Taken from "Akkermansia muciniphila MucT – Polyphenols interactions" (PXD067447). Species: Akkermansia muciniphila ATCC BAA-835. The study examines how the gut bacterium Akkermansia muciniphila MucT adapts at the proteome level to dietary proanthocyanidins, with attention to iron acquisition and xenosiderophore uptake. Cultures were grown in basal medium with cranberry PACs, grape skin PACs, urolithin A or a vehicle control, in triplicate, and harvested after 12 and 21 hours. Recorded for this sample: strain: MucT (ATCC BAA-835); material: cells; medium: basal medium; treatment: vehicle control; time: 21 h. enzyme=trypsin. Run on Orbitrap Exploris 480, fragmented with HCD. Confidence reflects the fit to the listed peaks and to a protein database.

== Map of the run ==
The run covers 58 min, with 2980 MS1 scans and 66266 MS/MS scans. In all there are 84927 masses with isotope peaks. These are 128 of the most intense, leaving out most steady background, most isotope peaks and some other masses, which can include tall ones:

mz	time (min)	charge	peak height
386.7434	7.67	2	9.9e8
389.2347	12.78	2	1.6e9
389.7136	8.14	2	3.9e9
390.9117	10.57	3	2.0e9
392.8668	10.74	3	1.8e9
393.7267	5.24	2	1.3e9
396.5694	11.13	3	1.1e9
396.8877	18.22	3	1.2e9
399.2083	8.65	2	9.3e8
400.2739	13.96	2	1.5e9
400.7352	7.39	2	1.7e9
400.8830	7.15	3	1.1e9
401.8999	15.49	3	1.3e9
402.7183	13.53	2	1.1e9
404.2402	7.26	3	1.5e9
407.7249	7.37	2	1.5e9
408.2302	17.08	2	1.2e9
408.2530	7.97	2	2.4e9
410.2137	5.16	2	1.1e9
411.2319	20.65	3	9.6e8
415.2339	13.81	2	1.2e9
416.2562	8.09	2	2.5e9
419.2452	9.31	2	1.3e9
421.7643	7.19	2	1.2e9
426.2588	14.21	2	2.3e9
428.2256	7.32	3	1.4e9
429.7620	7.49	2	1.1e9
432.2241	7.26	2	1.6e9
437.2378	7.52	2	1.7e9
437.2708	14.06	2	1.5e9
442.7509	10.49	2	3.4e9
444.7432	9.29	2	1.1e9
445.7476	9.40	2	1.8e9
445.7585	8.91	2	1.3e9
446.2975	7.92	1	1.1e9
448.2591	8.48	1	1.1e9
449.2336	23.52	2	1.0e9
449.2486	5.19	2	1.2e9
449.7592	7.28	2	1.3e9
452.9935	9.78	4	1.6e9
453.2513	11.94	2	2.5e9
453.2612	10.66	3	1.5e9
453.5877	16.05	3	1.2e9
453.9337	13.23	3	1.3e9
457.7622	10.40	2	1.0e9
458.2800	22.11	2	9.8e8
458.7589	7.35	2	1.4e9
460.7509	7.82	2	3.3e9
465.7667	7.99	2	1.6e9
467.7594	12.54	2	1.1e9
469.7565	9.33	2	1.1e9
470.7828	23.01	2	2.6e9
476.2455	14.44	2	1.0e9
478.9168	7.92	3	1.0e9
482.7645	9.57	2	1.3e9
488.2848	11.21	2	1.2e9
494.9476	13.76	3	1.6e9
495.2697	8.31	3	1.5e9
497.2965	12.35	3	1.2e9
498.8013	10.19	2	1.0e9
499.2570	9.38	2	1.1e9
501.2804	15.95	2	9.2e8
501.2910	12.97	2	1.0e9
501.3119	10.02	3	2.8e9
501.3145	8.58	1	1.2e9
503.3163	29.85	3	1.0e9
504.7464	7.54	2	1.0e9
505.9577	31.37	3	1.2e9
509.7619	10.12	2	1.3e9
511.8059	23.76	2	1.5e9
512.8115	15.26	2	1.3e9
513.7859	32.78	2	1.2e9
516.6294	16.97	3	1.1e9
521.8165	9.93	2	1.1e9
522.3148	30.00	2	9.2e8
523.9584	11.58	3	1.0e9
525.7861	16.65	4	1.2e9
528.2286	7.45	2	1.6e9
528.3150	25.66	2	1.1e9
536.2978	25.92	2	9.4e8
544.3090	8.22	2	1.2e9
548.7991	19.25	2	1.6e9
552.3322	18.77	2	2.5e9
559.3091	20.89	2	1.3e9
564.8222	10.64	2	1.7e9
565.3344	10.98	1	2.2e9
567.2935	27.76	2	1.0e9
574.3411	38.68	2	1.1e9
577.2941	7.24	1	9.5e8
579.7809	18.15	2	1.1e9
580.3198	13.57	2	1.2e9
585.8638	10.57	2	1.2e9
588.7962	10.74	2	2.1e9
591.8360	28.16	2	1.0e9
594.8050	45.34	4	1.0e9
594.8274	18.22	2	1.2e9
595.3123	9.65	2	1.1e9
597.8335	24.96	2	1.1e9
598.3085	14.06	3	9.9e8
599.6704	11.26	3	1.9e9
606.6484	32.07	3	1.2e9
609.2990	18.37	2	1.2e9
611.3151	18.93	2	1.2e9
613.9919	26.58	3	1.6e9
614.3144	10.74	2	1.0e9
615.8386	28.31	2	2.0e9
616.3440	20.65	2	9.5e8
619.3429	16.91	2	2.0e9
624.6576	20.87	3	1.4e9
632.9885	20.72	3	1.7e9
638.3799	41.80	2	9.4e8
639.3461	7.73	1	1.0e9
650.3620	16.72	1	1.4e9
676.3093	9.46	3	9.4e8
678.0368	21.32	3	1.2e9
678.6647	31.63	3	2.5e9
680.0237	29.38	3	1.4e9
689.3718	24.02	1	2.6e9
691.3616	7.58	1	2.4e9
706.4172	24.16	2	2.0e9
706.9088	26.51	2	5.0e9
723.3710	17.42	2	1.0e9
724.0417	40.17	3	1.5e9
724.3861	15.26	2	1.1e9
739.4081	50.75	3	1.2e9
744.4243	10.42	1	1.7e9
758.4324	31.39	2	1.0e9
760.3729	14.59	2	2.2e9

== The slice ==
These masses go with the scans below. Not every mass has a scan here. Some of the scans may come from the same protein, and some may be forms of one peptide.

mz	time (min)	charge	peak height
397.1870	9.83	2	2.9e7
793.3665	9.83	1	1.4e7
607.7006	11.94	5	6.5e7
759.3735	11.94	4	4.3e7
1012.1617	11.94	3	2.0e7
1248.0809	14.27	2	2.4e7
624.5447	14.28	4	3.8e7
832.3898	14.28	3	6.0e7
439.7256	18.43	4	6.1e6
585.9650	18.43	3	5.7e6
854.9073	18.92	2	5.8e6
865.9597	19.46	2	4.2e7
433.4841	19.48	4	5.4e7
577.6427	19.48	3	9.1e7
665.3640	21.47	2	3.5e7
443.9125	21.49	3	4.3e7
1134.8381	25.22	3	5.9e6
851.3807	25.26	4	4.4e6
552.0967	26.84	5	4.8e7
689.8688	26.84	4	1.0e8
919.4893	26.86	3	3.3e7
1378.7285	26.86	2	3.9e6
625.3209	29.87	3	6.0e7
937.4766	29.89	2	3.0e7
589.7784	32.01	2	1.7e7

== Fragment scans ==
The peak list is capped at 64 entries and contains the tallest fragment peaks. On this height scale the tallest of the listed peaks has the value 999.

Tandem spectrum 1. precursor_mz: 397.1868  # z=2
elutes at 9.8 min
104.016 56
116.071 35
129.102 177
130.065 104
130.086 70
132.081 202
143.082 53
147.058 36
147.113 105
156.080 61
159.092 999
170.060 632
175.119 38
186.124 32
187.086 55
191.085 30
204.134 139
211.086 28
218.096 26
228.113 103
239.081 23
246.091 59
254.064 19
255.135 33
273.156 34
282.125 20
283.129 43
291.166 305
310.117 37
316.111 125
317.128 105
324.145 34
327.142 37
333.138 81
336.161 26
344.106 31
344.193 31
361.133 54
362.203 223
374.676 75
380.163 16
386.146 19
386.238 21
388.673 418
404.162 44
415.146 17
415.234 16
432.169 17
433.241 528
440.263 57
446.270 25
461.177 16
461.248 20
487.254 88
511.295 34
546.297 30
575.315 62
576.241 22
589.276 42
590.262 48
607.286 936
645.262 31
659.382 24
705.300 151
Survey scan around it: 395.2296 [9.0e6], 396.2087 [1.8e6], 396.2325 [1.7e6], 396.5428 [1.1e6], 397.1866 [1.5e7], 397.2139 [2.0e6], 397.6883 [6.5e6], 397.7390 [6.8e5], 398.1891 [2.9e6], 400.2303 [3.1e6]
Peak annotations:
y1	147.11
y2	204.13
y3	291.17
y4	362.20
y5	433.24
y6	607.29
b2	361.13
b3	432.17
y1-H2O	129.10
y1-NH3	130.09
y2-H2O	186.12
y3-H2O	273.16
y4-H2O	344.19
y5-H2O	415.23
y6-H2O	589.28
y6-NH3	590.26
a2	333.14
p-NH3++	388.67
int AA	143.08
int C(pam)A-CO	218.10
int C(pam)A	246.09
int C(pam)AA	317.13
int C(pam)AAS	404.16
imm(W)	159.09
First choice: WC(pam)AASGK [probable]
Source protein: Glycoside hydrolase family 2 sugar binding (Amuc_0290, B2UMS6)

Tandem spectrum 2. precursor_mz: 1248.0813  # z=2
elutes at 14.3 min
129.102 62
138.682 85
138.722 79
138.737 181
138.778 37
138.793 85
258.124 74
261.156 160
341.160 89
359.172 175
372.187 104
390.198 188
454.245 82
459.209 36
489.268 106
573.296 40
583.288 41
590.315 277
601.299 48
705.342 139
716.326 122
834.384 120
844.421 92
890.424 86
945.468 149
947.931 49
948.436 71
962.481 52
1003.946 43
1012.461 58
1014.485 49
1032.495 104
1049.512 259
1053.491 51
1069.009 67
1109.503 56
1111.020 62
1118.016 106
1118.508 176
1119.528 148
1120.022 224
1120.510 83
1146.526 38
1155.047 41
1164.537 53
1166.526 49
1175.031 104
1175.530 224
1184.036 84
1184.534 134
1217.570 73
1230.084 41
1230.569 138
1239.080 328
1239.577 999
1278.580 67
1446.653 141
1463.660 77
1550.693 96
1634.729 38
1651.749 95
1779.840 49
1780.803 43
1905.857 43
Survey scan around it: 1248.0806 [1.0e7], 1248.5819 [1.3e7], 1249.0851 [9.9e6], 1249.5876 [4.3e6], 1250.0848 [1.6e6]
Peak annotations:
y2	261.16
y3	390.20
y4	489.27
y5	590.32
y6	705.34
y7	834.38
y8	962.48
y9	1049.51
y10	1164.54
y11	1278.58
y13	1463.66
y14	1550.69
y15	1651.75
y16	1779.84
y16++	890.42
y17++	947.93
y18++	1012.46
y19++	1069.01
y20++	1119.53
y21++	1155.05
b2	258.12
b3	359.17
b5	601.30
b6	716.33
b7	844.42
b8	945.47
b9	1032.50
b11	1217.57
b13	1446.65
b17	1905.86
b18++	1003.95
b19++	1053.49
b20++	1118.02
b21++	1175.03
y1-H2O	129.10
y3-H2O	372.19
y10-H2O	1146.53
y15-NH3	1634.73
y20-NH3++	1111.02
b3-H2O	341.16
b4-H2O	454.25
b5-H2O	583.29
b9-H2O	1014.49
b20-NH3++	1109.50
b21-NH3++	1166.53
p-H2O++	1239.08
p-NH3++	1239.58
int TIED	459.21
y17++ isotope	948.44
b20++ isotope	1118.51
y20++ isotope	1120.02
b21++ isotope	1175.53
First choice: WATIEDKTSGQNDSKEDTVENK [secure]
Source protein: Glycoside hydrolase family 2 sugar binding (Amuc_0290, B2UMS6)

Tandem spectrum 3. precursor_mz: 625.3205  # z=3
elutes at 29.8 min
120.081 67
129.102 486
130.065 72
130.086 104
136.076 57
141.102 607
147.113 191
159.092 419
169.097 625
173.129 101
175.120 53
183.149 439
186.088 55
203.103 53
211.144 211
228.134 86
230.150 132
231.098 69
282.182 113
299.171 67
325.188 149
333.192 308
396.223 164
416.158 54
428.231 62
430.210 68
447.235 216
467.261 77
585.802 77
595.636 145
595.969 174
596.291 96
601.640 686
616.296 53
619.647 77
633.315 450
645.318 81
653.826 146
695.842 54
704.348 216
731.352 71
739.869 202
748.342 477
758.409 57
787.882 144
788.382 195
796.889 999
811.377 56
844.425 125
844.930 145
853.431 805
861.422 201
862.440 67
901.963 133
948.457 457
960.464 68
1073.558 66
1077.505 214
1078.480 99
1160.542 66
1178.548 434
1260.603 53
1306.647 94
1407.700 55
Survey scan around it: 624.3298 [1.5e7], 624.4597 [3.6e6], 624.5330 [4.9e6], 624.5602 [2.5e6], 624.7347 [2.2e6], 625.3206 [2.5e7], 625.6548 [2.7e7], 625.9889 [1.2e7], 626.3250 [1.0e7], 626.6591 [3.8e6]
Peak annotations:
y1	147.11
y2	333.19
y3	447.24
y4	633.32
y5	748.34
y6	861.42
y7	948.46
y8	1077.51
y9	1178.55
y10	1306.65
y10++	653.83
y11	1407.70
y11++	704.35
y12++	739.87
y13++	796.89
y14++	853.43
y15++	901.96
y15+++	601.64
b2	169.10
b3	282.18
b4	396.22
b5	467.26
y1-H2O	129.10
y1-NH3	130.09
y3-NH3	430.21
y9-H2O	1160.54
y10-NH3++	645.32
y11-NH3++	695.84
y12-NH3++	731.35
y13-H2O++	787.88
y13-NH3++	788.38
y14-H2O++	844.43
a2	141.10
p-NH3+++	619.65
int PL-CO	183.15
int NA	186.09
int TE-CO	203.10
int PL	211.14
int LN	228.13
int TK	230.15
int TE	231.10
int LNA	299.17
int PLN	325.19
int DWN	416.16
imm(W)	159.09
y14-H2O++ isotope	844.93
First choice: APLNATKTESLDWNWK [secure]
Source protein: Glycoside hydrolase family 2 sugar binding (Amuc_0290, B2UMS6)

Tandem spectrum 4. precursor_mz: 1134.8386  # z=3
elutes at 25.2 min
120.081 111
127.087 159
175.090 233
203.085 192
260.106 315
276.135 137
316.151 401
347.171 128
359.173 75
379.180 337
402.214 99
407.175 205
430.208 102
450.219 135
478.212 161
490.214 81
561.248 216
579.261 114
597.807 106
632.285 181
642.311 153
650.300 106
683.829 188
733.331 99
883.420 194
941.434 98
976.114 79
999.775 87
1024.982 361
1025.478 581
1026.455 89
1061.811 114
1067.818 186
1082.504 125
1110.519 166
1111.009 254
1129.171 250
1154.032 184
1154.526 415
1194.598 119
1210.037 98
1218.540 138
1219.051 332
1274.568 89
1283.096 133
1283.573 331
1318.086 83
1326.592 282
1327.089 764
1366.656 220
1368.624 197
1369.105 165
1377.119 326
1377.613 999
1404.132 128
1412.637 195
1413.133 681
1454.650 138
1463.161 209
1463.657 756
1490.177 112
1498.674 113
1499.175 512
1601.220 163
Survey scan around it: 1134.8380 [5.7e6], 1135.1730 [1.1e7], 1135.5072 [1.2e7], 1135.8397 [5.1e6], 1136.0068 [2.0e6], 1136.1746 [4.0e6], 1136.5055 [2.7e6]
Peak annotations:
y11	1194.60
y11++	597.81
y13	1366.66
y13++	683.83
y17++	883.42
y20++	1024.98
y22++	1110.52
y23++	1154.03
y24++	1218.54
y26++	1326.59
y27++	1377.12
y28++	1412.64
y29++	1463.16
y30++	1498.67
b2	203.09
b3	260.11
b4	407.18
b5	478.21
b6	579.26
b7	650.30
y14-H2O	1463.66
y24-NH3++	1210.04
y25-NH3++	1274.57
y26-NH3++	1318.09
y28-NH3++	1404.13
y29-NH3++	1454.65
y30-NH3++	1490.18
b6-H2O	561.25
b7-H2O	632.29
b8-H2O	733.33
a2	175.09
a4	379.18
a5	450.22
p-NH3+++	1129.17
int GFA	276.14
imm(F)	120.08
y20++ isotope	1025.48
y23++ isotope	1154.53
y24++ isotope	1219.05
y26++ isotope	1327.09
y27++ isotope	1377.61
First choice: AMGFATATSEESGNPADNAVDGDKSTRWCAASGK [probable]
Source protein: Glycoside hydrolase family 2 sugar binding (Amuc_0290, B2UMS6)

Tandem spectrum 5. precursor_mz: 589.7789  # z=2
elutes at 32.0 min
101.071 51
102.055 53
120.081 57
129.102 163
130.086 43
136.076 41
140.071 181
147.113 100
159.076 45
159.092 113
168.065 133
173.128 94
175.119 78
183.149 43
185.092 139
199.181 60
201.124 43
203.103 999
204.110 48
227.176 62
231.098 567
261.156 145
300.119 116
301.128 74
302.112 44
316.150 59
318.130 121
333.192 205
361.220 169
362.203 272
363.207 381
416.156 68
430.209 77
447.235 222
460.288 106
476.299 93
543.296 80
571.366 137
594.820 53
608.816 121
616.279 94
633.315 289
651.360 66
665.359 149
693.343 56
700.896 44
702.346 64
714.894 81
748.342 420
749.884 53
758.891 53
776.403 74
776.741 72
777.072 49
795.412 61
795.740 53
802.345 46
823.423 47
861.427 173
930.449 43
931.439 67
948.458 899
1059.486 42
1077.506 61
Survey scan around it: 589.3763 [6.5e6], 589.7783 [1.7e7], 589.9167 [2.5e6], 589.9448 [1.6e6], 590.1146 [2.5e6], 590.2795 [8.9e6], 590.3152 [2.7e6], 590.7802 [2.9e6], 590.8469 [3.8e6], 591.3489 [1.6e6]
Against scan 3, the neutral mass is about 695.40 Da lighter. The peaks in common include that scan's y1, y2, y3, y4, y5, y6, y7 and y8.
Peak annotations:
y1	147.11
y2	333.19
y3	447.24
y4	633.32
y5	748.34
y6	861.43
y7	948.46
y8	1077.51
b2	231.10
b3	318.13
y1-H2O	129.10
y1-NH3	130.09
y3-NH3	430.21
y7-H2O	930.45
y7-NH3	931.44
y8-H2O	1059.49
b3-H2O	300.12
a2	203.10
int SL-CO	173.13
int SL	201.12
int WN	301.13
int DW	302.11
int SLD	316.15
int DWN	416.16
imm(E)	102.06
imm(W)	159.09
First choice: TESLDWNWK [secure]
Source protein: Glycoside hydrolase family 2 sugar binding (Amuc_0290, B2UMS6)

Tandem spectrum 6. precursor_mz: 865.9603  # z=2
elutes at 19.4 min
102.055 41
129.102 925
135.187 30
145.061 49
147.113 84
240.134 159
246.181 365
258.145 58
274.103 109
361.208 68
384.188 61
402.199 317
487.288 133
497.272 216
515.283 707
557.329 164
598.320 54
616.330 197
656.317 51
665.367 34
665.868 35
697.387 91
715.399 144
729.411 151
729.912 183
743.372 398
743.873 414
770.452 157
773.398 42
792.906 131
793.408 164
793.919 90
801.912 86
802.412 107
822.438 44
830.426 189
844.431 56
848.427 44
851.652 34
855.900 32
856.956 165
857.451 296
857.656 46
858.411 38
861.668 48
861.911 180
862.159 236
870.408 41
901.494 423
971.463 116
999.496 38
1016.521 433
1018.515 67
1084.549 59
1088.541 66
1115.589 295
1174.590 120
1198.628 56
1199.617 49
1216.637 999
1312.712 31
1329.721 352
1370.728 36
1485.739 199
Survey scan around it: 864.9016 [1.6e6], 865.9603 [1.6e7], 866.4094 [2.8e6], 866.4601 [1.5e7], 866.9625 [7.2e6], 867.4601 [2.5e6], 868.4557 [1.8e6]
Peak annotations:
y1	147.11
y2	246.18
y3	361.21
y5	557.33
y7	770.45
y8	901.49
y9	1016.52
y10	1115.59
y11	1216.64
y12	1329.72
y12++	665.37
y13++	729.41
y15++	822.44
b2	145.06
b3	274.10
b4	402.20
b5	515.28
b6	616.33
b7	715.40
b8	830.43
b11	1174.59
b14	1485.74
b14++	743.37
b15++	792.91
y1-H2O	129.10
y9-NH3	999.50
y11-H2O	1198.63
y11-NH3	1199.62
b4-H2O	384.19
b5-H2O	497.27
b6-H2O	598.32
b7-H2O	697.39
a5	487.29
p-H2O++	856.96
p-NH3++	857.45
int EK-H2O	240.13
int EK	258.15
imm(E)	102.06
y12++ isotope	665.87
y13++ isotope	729.91
b14++ isotope	743.87
b15++ isotope	793.41
First choice: SGEKITVDMGRPVDVK [secure]
Source protein: Glycoside hydrolase family 2 sugar binding (Amuc_0290, B2UMS6)

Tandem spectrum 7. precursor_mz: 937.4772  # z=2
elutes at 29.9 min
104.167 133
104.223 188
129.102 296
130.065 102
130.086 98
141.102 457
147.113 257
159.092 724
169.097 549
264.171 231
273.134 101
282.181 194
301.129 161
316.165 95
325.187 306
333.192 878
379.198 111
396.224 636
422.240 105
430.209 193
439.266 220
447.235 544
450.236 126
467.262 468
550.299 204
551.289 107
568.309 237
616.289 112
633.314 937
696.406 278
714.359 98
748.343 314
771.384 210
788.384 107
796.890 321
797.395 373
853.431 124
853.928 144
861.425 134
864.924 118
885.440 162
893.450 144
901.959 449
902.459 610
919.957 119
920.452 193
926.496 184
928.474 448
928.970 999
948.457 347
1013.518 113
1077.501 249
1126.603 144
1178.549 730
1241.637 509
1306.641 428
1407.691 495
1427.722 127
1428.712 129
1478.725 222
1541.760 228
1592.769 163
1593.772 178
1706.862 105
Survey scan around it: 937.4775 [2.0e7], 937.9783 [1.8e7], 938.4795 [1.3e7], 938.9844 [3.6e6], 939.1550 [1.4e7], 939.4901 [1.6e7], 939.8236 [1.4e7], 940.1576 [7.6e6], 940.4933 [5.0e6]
Same neutral mass as scan 3, at another charge and at about the same time. Shared peaks include that scan's y7, y8, y9, y10, y11, y13++, y14++ and y15++.
Peak annotations:
y1	147.11
y2	333.19
y3	447.24
y4	633.31
y5	748.34
y6	861.43
y7	948.46
y8	1077.50
y9	1178.55
y10	1306.64
y11	1407.69
y12	1478.73
y13	1592.77
y13++	796.89
y14++	853.43
y15++	901.96
b2	169.10
b3	282.18
b4	396.22
b5	467.26
b6	568.31
b7	696.41
b9	926.50
b10	1013.52
b11	1126.60
b12	1241.64
b13	1427.72
b13++	714.36
b14	1541.76
b14++	771.38
y1-H2O	129.10
y1-NH3	130.09
y2-NH3	316.17
y3-NH3	430.21
y4-NH3	616.29
y15-NH3++	893.45
b3-H2O	264.17
b4-NH3	379.20
b5-NH3	450.24
b6-H2O	550.30
a2	141.10
a5	439.27
p-H2O++	928.47
p-NH3++	928.97
int WN-CO	273.13
int WN	301.13
int PLN	325.19
imm(W)	159.09
y13++ isotope	797.40
y14++ isotope	853.93
y15++ isotope	902.46
y13 isotope	1593.77
First choice: APLNATKTESLDWNWK [secure]
Source protein: Glycoside hydrolase family 2 sugar binding (Amuc_0290, B2UMS6)

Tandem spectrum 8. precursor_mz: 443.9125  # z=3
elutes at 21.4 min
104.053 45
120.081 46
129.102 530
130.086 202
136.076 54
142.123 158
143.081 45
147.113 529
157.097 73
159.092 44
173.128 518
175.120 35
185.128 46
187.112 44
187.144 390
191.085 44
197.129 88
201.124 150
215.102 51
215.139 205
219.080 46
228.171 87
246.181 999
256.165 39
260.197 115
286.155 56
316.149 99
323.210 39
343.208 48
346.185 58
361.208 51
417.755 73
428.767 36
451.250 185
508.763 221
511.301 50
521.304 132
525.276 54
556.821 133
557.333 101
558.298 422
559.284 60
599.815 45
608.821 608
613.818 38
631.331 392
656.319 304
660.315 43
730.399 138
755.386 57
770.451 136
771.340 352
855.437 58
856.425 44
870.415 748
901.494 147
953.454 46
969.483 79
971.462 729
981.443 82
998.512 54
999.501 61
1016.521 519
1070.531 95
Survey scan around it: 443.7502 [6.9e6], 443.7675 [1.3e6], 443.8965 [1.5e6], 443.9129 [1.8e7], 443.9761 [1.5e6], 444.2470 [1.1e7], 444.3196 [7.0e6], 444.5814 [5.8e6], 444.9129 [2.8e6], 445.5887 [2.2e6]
Against scan 6, the neutral mass is about 401.19 Da lighter. Recurring here: scan 6's y1, y2, y3, y5, y7, y8 and y9. Moved by the same mass: scan 6's b6 to 215.14 (b2 here).
Peak annotations:
y1	147.11
y2	246.18
y3	361.21
y5	557.33
y7	770.45
y8	901.49
y8++	451.25
y9	1016.52
y9++	508.76
y10++	558.30
y11++	608.82
b2	215.14
y1-H2O	129.10
y1-NH3	130.09
y2-H2O	228.17
y9-H2O	998.51
y9-NH3	999.50
y11-H2O++	599.82
b2-H2O	197.13
b7-H2O	755.39
a2	187.14
int TV-CO	173.13
int TV	201.12
int VD	215.10
int TVD	316.15
imm(M)	104.05
First choice: ITVDMGRPVDVK [secure]
Source protein: Glycoside hydrolase family 2 sugar binding (Amuc_0290, B2UMS6)

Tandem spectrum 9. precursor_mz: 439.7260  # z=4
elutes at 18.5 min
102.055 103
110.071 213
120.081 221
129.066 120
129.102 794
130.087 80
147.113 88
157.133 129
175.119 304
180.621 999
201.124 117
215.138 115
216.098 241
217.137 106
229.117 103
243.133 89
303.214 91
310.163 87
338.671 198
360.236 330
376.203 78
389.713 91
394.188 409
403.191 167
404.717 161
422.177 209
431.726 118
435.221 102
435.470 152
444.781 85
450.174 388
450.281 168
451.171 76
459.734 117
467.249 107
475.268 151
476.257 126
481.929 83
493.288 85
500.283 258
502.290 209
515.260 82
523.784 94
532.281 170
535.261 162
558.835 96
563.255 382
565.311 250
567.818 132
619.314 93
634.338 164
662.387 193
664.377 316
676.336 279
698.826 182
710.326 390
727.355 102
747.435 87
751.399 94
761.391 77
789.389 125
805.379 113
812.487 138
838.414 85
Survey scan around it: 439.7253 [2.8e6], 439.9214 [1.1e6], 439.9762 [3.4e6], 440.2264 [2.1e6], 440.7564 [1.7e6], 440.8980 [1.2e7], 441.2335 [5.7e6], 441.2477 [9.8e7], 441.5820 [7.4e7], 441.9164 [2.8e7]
Peak annotations:
y1	175.12
y2	303.21
y3	360.24
y3++	180.62
y4	475.27
y5	532.28
y6	619.31
y6++	310.16
y7	676.34
y7++	338.67
y8	805.38
y8++	403.19
y9++	459.73
y10++	523.78
y13+++	481.93
b4	450.17
b5	563.26
b6	710.33
b7	838.41
b8++	476.26
b13++	698.83
y5-NH3	515.26
y8-H2O++	394.19
b8-H2O++	467.25
a4	422.18
a5	535.26
p-H2O++++	435.22
p-NH3++++	435.47
int LE-CO	215.14
int LE	243.13
imm(E)	102.06
imm(H)	110.07
imm(F)	120.08
First choice: (pyro)-QSNHLFKLEGSGDGKR [secure]
Source protein: Glycoside hydrolase family 2 sugar binding (Amuc_0290, B2UMS6)

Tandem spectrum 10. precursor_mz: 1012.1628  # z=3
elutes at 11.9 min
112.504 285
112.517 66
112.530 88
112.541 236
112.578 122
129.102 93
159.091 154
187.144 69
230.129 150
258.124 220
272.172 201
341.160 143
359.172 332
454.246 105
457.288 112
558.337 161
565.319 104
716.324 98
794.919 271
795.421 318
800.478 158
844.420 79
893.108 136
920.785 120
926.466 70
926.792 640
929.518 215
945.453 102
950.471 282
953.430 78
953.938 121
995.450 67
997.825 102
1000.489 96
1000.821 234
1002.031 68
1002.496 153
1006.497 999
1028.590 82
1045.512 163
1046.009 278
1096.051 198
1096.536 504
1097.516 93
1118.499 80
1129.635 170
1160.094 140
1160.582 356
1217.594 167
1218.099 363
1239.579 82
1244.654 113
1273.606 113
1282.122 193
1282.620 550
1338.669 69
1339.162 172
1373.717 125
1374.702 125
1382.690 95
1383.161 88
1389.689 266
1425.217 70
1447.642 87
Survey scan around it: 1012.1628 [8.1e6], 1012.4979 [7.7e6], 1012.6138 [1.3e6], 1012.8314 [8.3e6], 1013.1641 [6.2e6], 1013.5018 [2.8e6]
Relative to scan 2, this peptide measures about 539.32 Da heavier. The peaks in common include that scan's b2, b3, b6, b7, b8 and b11. Moved by the same mass: scan 2's y2 to 800.48 (y7 here), y3 to 929.52 (y8 here), y4 to 1028.59 (y9 here), y5 to 1129.64 (y10 here), y6 to 1244.65 (y11 here).
Peak annotations:
y2	272.17
y4	457.29
y5	558.34
y7	800.48
y8	929.52
y9	1028.59
y10	1129.64
y10++	565.32
y11	1244.65
y12	1373.72
y14++	794.92
y19++	1045.51
y20++	1096.05
y21++	1160.09
y23++	1282.12
y24++	1338.67
b2	258.12
b3	359.17
b6	716.32
b7	844.42
b8	945.45
b11	1217.59
b17++	953.43
y23-NH3++	1273.61
b3-H2O	341.16
b4-H2O	454.25
b18-NH3++	995.45
a2	230.13
p-NH3+++	1006.50
imm(W)	159.09
y14++ isotope	795.42
b17++ isotope	953.94
y19++ isotope	1046.01
y23++ isotope	1282.62
y24++ isotope	1339.16
First choice: WATIEDKTSGQNDSKEDTVENKTGKPR [secure]
Source protein: Glycoside hydrolase family 2 sugar binding (Amuc_0290, B2UMS6)

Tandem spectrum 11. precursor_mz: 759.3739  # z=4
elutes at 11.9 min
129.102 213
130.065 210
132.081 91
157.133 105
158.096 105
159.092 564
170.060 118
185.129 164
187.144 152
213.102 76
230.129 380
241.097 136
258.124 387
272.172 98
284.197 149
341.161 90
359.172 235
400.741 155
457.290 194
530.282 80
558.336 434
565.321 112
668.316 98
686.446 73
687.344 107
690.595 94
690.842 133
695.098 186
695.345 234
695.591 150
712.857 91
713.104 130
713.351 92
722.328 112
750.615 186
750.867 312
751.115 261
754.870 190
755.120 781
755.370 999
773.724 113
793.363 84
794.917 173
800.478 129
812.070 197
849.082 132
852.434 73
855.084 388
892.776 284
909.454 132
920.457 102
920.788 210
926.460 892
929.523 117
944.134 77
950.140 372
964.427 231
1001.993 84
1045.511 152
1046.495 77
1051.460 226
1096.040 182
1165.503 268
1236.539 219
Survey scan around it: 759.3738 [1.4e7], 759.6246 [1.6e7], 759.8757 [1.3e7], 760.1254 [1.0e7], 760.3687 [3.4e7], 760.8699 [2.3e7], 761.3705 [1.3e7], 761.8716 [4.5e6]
The same neutral mass as scan 10, in a different charge state and at about the same time. Recurring here: that scan's y4, y5, y7, y8, y10++, y14++, y19++ and y20++.
Peak annotations:
y2	272.17
y4	457.29
y5	558.34
y7	800.48
y7++	400.74
y8	929.52
y10++	565.32
y14++	794.92
y14+++	530.28
y15++	852.43
y16++	909.45
y18++	1001.99
y19++	1045.51
y20++	1096.04
y21+++	773.72
y22+++	812.07
y23+++	855.08
y24+++	892.78
y25+++	926.46
y25++++	695.10
y26+++	950.14
y26++++	712.86
b2	258.12
b3	359.17
b3-H2O	341.16
a2	230.13
p-H2O++++	754.87
p-NH3++++	755.12
imm(W)	159.09
y25++++ isotope	695.35
y25++++ 2nd isotope	695.59
y26++++ isotope	713.10
y26++++ 2nd isotope	713.35
p-NH3++++ isotope	755.37
First choice: WATIEDKTSGQNDSKEDTVENKTGKPR [secure]
Source protein: Glycoside hydrolase family 2 sugar binding (Amuc_0290, B2UMS6)

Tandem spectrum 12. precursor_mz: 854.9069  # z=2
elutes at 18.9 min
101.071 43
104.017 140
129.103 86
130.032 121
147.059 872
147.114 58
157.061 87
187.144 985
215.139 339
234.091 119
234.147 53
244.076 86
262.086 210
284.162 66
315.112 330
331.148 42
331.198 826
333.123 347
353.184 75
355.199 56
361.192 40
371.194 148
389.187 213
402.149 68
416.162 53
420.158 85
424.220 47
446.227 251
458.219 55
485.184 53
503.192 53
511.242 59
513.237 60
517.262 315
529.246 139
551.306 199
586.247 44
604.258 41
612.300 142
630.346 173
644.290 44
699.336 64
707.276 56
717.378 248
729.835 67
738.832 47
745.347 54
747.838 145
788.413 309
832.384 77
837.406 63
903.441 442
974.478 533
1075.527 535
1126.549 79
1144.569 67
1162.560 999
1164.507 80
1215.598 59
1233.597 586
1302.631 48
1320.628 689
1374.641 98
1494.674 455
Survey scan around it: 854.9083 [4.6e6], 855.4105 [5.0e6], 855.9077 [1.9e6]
Peak annotations: no ion series assigned
First choice: not identified

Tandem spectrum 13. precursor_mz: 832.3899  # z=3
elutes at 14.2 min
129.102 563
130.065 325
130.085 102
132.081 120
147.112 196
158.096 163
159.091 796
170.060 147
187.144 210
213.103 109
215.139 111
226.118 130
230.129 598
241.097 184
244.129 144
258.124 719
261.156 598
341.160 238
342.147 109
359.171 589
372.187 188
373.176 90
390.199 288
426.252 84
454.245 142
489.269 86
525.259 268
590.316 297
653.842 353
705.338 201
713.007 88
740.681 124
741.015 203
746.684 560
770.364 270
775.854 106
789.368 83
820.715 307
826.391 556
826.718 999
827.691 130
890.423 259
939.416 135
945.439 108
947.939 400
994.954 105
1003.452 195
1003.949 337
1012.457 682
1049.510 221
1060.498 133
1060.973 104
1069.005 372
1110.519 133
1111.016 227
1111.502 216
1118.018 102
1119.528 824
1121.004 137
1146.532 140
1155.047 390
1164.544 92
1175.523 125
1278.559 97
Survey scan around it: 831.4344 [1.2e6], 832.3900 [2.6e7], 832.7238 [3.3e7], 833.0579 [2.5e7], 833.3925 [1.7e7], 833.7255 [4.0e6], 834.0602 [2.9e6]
The same neutral mass as scan 2, in a different charge state and at about the same time. Recurring here: scan 2's y10, y11, y16++, y17++, y18++, y19++, y20++ and y21++.
Peak annotations:
y1	147.11
y2	261.16
y3	390.20
y4	489.27
y5	590.32
y6	705.34
y9	1049.51
y9++	525.26
y10	1164.54
y11	1278.56
y14++	775.85
y16++	890.42
y17++	947.94
y18++	1012.46
y19++	1069.01
y20++	1119.53
y20+++	746.68
y21++	1155.05
y21+++	770.36
b2	258.12
b3	359.17
b18++	1003.95
b20++	1118.02
y1-H2O	129.10
y1-NH3	130.09
y2-NH3	244.13
y3-H2O	372.19
y3-NH3	373.18
y8-NH3	945.44
y10-H2O	1146.53
y17-NH3++	939.42
y18-H2O++	1003.45
y19-NH3++	1060.50
y20-H2O++	1110.52
y20-NH3++	1111.02
b3-H2O	341.16
b4-H2O	454.25
b18-H2O++	994.95
a2	230.13
p-H2O+++	826.39
p-NH3+++	826.72
int TI-CO	187.14
int TI	215.14
imm(W)	159.09
First choice: WATIEDKTSGQNDSKEDTVENK [secure]
Source protein: Glycoside hydrolase family 2 sugar binding (Amuc_0290, B2UMS6)

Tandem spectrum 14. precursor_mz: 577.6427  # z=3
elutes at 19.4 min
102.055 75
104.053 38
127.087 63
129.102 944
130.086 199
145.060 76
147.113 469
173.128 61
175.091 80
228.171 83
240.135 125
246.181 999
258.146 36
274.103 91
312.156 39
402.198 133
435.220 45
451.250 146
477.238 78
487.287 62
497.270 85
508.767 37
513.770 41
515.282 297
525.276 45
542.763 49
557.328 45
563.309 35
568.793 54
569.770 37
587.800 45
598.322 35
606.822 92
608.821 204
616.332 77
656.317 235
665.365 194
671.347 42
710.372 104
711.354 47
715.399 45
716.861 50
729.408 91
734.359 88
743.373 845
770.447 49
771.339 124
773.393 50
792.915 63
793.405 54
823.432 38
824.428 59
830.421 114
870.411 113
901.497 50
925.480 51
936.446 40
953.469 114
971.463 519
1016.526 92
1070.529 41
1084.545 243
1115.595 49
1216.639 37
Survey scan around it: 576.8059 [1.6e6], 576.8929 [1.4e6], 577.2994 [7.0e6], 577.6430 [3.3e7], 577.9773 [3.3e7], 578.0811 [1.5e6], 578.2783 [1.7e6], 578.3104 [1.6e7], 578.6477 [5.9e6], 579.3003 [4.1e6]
Same neutral mass as scan 6, in a different charge state and at about the same time. Recurring here: that scan's y5, y7, y8, y9, y10, y11, y12++ and y13++.
Peak annotations:
y1	147.11
y2	246.18
y5	557.33
y7	770.45
y8	901.50
y8++	451.25
y9	1016.53
y9++	508.77
y10	1115.60
y11	1216.64
y11++	608.82
y12++	665.37
y13++	729.41
b2	145.06
b3	274.10
b4	402.20
b5	515.28
b5++	258.15
b6	616.33
b7	715.40
b8	830.42
b11++	587.80
b14++	743.37
b15++	792.92
y1-H2O	129.10
y1-NH3	130.09
y2-H2O	228.17
b5-H2O	497.27
b6-H2O	598.32
b14-H2O++	734.36
a5	487.29
int PVD	312.16
imm(E)	102.06
imm(M)	104.05
First choice: SGEKITVDMGRPVDVK [secure]
Source protein: Glycoside hydrolase family 2 sugar binding (Amuc_0290, B2UMS6)

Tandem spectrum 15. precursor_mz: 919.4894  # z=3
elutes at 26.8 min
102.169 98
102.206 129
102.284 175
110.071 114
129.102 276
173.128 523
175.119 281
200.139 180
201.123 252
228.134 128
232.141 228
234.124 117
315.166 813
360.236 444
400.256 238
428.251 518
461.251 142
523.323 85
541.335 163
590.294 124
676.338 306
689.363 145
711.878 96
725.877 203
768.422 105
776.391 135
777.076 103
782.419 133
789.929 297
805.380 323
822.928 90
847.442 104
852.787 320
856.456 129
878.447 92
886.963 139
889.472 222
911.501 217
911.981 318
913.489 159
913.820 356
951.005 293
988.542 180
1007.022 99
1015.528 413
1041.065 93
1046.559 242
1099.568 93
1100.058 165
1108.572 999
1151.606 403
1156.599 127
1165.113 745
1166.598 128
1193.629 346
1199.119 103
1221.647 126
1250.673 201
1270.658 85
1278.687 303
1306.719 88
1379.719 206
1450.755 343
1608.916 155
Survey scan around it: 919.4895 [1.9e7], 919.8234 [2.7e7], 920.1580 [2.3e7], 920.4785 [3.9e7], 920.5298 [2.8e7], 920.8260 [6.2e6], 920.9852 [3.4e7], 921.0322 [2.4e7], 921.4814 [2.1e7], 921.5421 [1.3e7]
Compared with scan 9, the neutral mass is about 1000.57 Da heavier. Recurring here: scan 9's y1, y3, y7 and y8. Shifted by that mass, divided by the ion's charge: scan 9's b4 to 1450.76 (b12 here), b13++ to 1199.12 (b21++ here).
Peak annotations:
y1	175.12
y3	360.24
y7	676.34
y8	805.38
y10	1046.56
y11	1193.63
y12	1306.72
y15++	822.93
y16++	886.96
y17++	951.01
y18++	1015.53
y19++	1108.57
y20++	1165.11
y21++	1221.65
y22+++	852.79
b2	201.12
b3	315.17
b4	428.25
b5	541.34
b7	856.46
b12	1450.76
b12++	725.88
b13++	782.42
b17++	1041.07
b21++	1199.12
y16-NH3++	878.45
y18-NH3++	1007.02
y19-H2O++	1099.57
y19-NH3++	1100.06
y20-NH3++	1156.60
b5-H2O	523.32
b14-NH3++	847.44
a2	173.13
a4	400.26
p-H2O+++	913.49
p-NH3+++	913.82
int NI-CO	200.14
int NI	228.13
imm(H)	110.07
First choice: TVNILWEKQSNHLFKLEGSGDGKR [secure]
Source protein: Glycoside hydrolase family 2 sugar binding (Amuc_0290, B2UMS6)
Probably co-isolated: NFKAEVYVLTKEEGGR, charge 2, m/z 920.48; its peaks: y2 232.14, b4 461.25, b5 590.29, b6 689.36, y7 776.39, y8 889.47, y9 988.54, y10 1151.61, y11 1250.67, y12 1379.72

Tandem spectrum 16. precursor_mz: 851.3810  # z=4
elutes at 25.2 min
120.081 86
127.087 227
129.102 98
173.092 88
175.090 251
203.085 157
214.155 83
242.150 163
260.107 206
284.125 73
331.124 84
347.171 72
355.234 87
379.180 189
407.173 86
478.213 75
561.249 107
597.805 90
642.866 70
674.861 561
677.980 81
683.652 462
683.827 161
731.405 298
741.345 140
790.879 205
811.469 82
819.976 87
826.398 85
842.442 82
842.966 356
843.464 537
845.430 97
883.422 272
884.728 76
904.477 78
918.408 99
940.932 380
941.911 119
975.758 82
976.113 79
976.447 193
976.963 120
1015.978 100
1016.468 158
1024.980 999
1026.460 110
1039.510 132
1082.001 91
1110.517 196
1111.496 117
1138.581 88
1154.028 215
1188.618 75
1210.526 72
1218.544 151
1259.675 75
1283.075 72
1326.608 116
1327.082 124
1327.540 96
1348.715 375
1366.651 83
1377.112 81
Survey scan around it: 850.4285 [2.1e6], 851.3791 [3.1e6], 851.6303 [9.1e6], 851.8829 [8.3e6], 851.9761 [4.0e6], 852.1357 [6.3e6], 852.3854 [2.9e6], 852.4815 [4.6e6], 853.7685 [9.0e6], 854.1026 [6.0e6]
The same neutral mass as scan 4, at another charge and at about the same time. Shared peaks include scan 4's y13, y13++, y17++, y20++, y22++, y23++, y24++ and y27++.
Peak annotations:
y11++	597.81
y13	1366.65
y13++	683.83
y14++	741.35
y15++	790.88
y16++	826.40
y17++	883.42
y18++	940.93
y19++	976.45
y20++	1024.98
y20+++	683.65
y21++	1082.00
y22++	1110.52
y23++	1154.03
y24++	1218.54
y25++	1283.08
y26+++	884.73
y27++	1377.11
y27+++	918.41
y29+++	975.76
b2	203.09
b3	260.11
b4	407.17
b5	478.21
y1-H2O	129.10
y4-NH3++	173.09
y20-H2O++	1015.98
y20-NH3++	1016.47
b6-H2O	561.25
a2	175.09
a4	379.18
int PAD	284.13
imm(F)	120.08
First choice: AMGFATATSEESGNPADNAVDGDKSTRWCAASGK [secure]
Source protein: Glycoside hydrolase family 2 sugar binding (Amuc_0290, B2UMS6)

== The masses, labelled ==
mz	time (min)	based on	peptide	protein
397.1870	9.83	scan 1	WC(pam)AASGK	Glycoside hydrolase family 2 sugar binding (B2UMS6)
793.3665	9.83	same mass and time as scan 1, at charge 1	WC(pam)AASGK	Glycoside hydrolase family 2 sugar binding (B2UMS6)
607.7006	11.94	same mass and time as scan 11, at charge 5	WATIEDKTSGQNDSKEDTVENKTGKPR	Glycoside hydrolase family 2 sugar binding (B2UMS6)
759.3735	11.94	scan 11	WATIEDKTSGQNDSKEDTVENKTGKPR	Glycoside hydrolase family 2 sugar binding (B2UMS6)
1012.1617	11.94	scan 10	WATIEDKTSGQNDSKEDTVENKTGKPR	Glycoside hydrolase family 2 sugar binding (B2UMS6)
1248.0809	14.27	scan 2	WATIEDKTSGQNDSKEDTVENK	Glycoside hydrolase family 2 sugar binding (B2UMS6)
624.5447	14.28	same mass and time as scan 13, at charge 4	WATIEDKTSGQNDSKEDTVENK	Glycoside hydrolase family 2 sugar binding (B2UMS6)
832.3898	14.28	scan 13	WATIEDKTSGQNDSKEDTVENK	Glycoside hydrolase family 2 sugar binding (B2UMS6)
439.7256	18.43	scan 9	(pyro)-QSNHLFKLEGSGDGKR	Glycoside hydrolase family 2 sugar binding (B2UMS6)
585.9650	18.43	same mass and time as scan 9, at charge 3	(pyro)-QSNHLFKLEGSGDGKR	Glycoside hydrolase family 2 sugar binding (B2UMS6)
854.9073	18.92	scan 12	unassigned	-
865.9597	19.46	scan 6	SGEKITVDMGRPVDVK	Glycoside hydrolase family 2 sugar binding (B2UMS6)
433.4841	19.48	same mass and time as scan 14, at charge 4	SGEKITVDMGRPVDVK	Glycoside hydrolase family 2 sugar binding (B2UMS6)
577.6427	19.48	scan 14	SGEKITVDMGRPVDVK	Glycoside hydrolase family 2 sugar binding (B2UMS6)
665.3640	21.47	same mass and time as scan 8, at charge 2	ITVDMGRPVDVK	Glycoside hydrolase family 2 sugar binding (B2UMS6)
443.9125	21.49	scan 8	ITVDMGRPVDVK	Glycoside hydrolase family 2 sugar binding (B2UMS6)
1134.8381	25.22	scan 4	AMGFATATSEESGNPADNAVDGDKSTRWCAASGK	Glycoside hydrolase family 2 sugar binding (B2UMS6)
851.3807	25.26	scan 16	AMGFATATSEESGNPADNAVDGDKSTRWCAASGK	Glycoside hydrolase family 2 sugar binding (B2UMS6)
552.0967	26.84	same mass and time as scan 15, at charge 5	TVNILWEKQSNHLFKLEGSGDGKR	Glycoside hydrolase family 2 sugar binding (B2UMS6)
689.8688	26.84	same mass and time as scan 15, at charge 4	TVNILWEKQSNHLFKLEGSGDGKR	Glycoside hydrolase family 2 sugar binding (B2UMS6)
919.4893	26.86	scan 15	TVNILWEKQSNHLFKLEGSGDGKR	Glycoside hydrolase family 2 sugar binding (B2UMS6)
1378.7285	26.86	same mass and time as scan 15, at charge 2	TVNILWEKQSNHLFKLEGSGDGKR	Glycoside hydrolase family 2 sugar binding (B2UMS6)
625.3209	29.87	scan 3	APLNATKTESLDWNWK	Glycoside hydrolase family 2 sugar binding (B2UMS6)
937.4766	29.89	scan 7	APLNATKTESLDWNWK	Glycoside hydrolase family 2 sugar binding (B2UMS6)
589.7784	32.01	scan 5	TESLDWNWK	Glycoside hydrolase family 2 sugar binding (B2UMS6)

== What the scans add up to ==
- Scans 1, 2, 3, 4, 5, 6, 7, 8, 9, 10, 11, 13, 14, 15 and 16: 10 peptides of Glycoside hydrolase family 2 sugar binding (Amuc_0290, B2UMS6). These scans cover residues 23-38 and 57-157 of its 986 residues.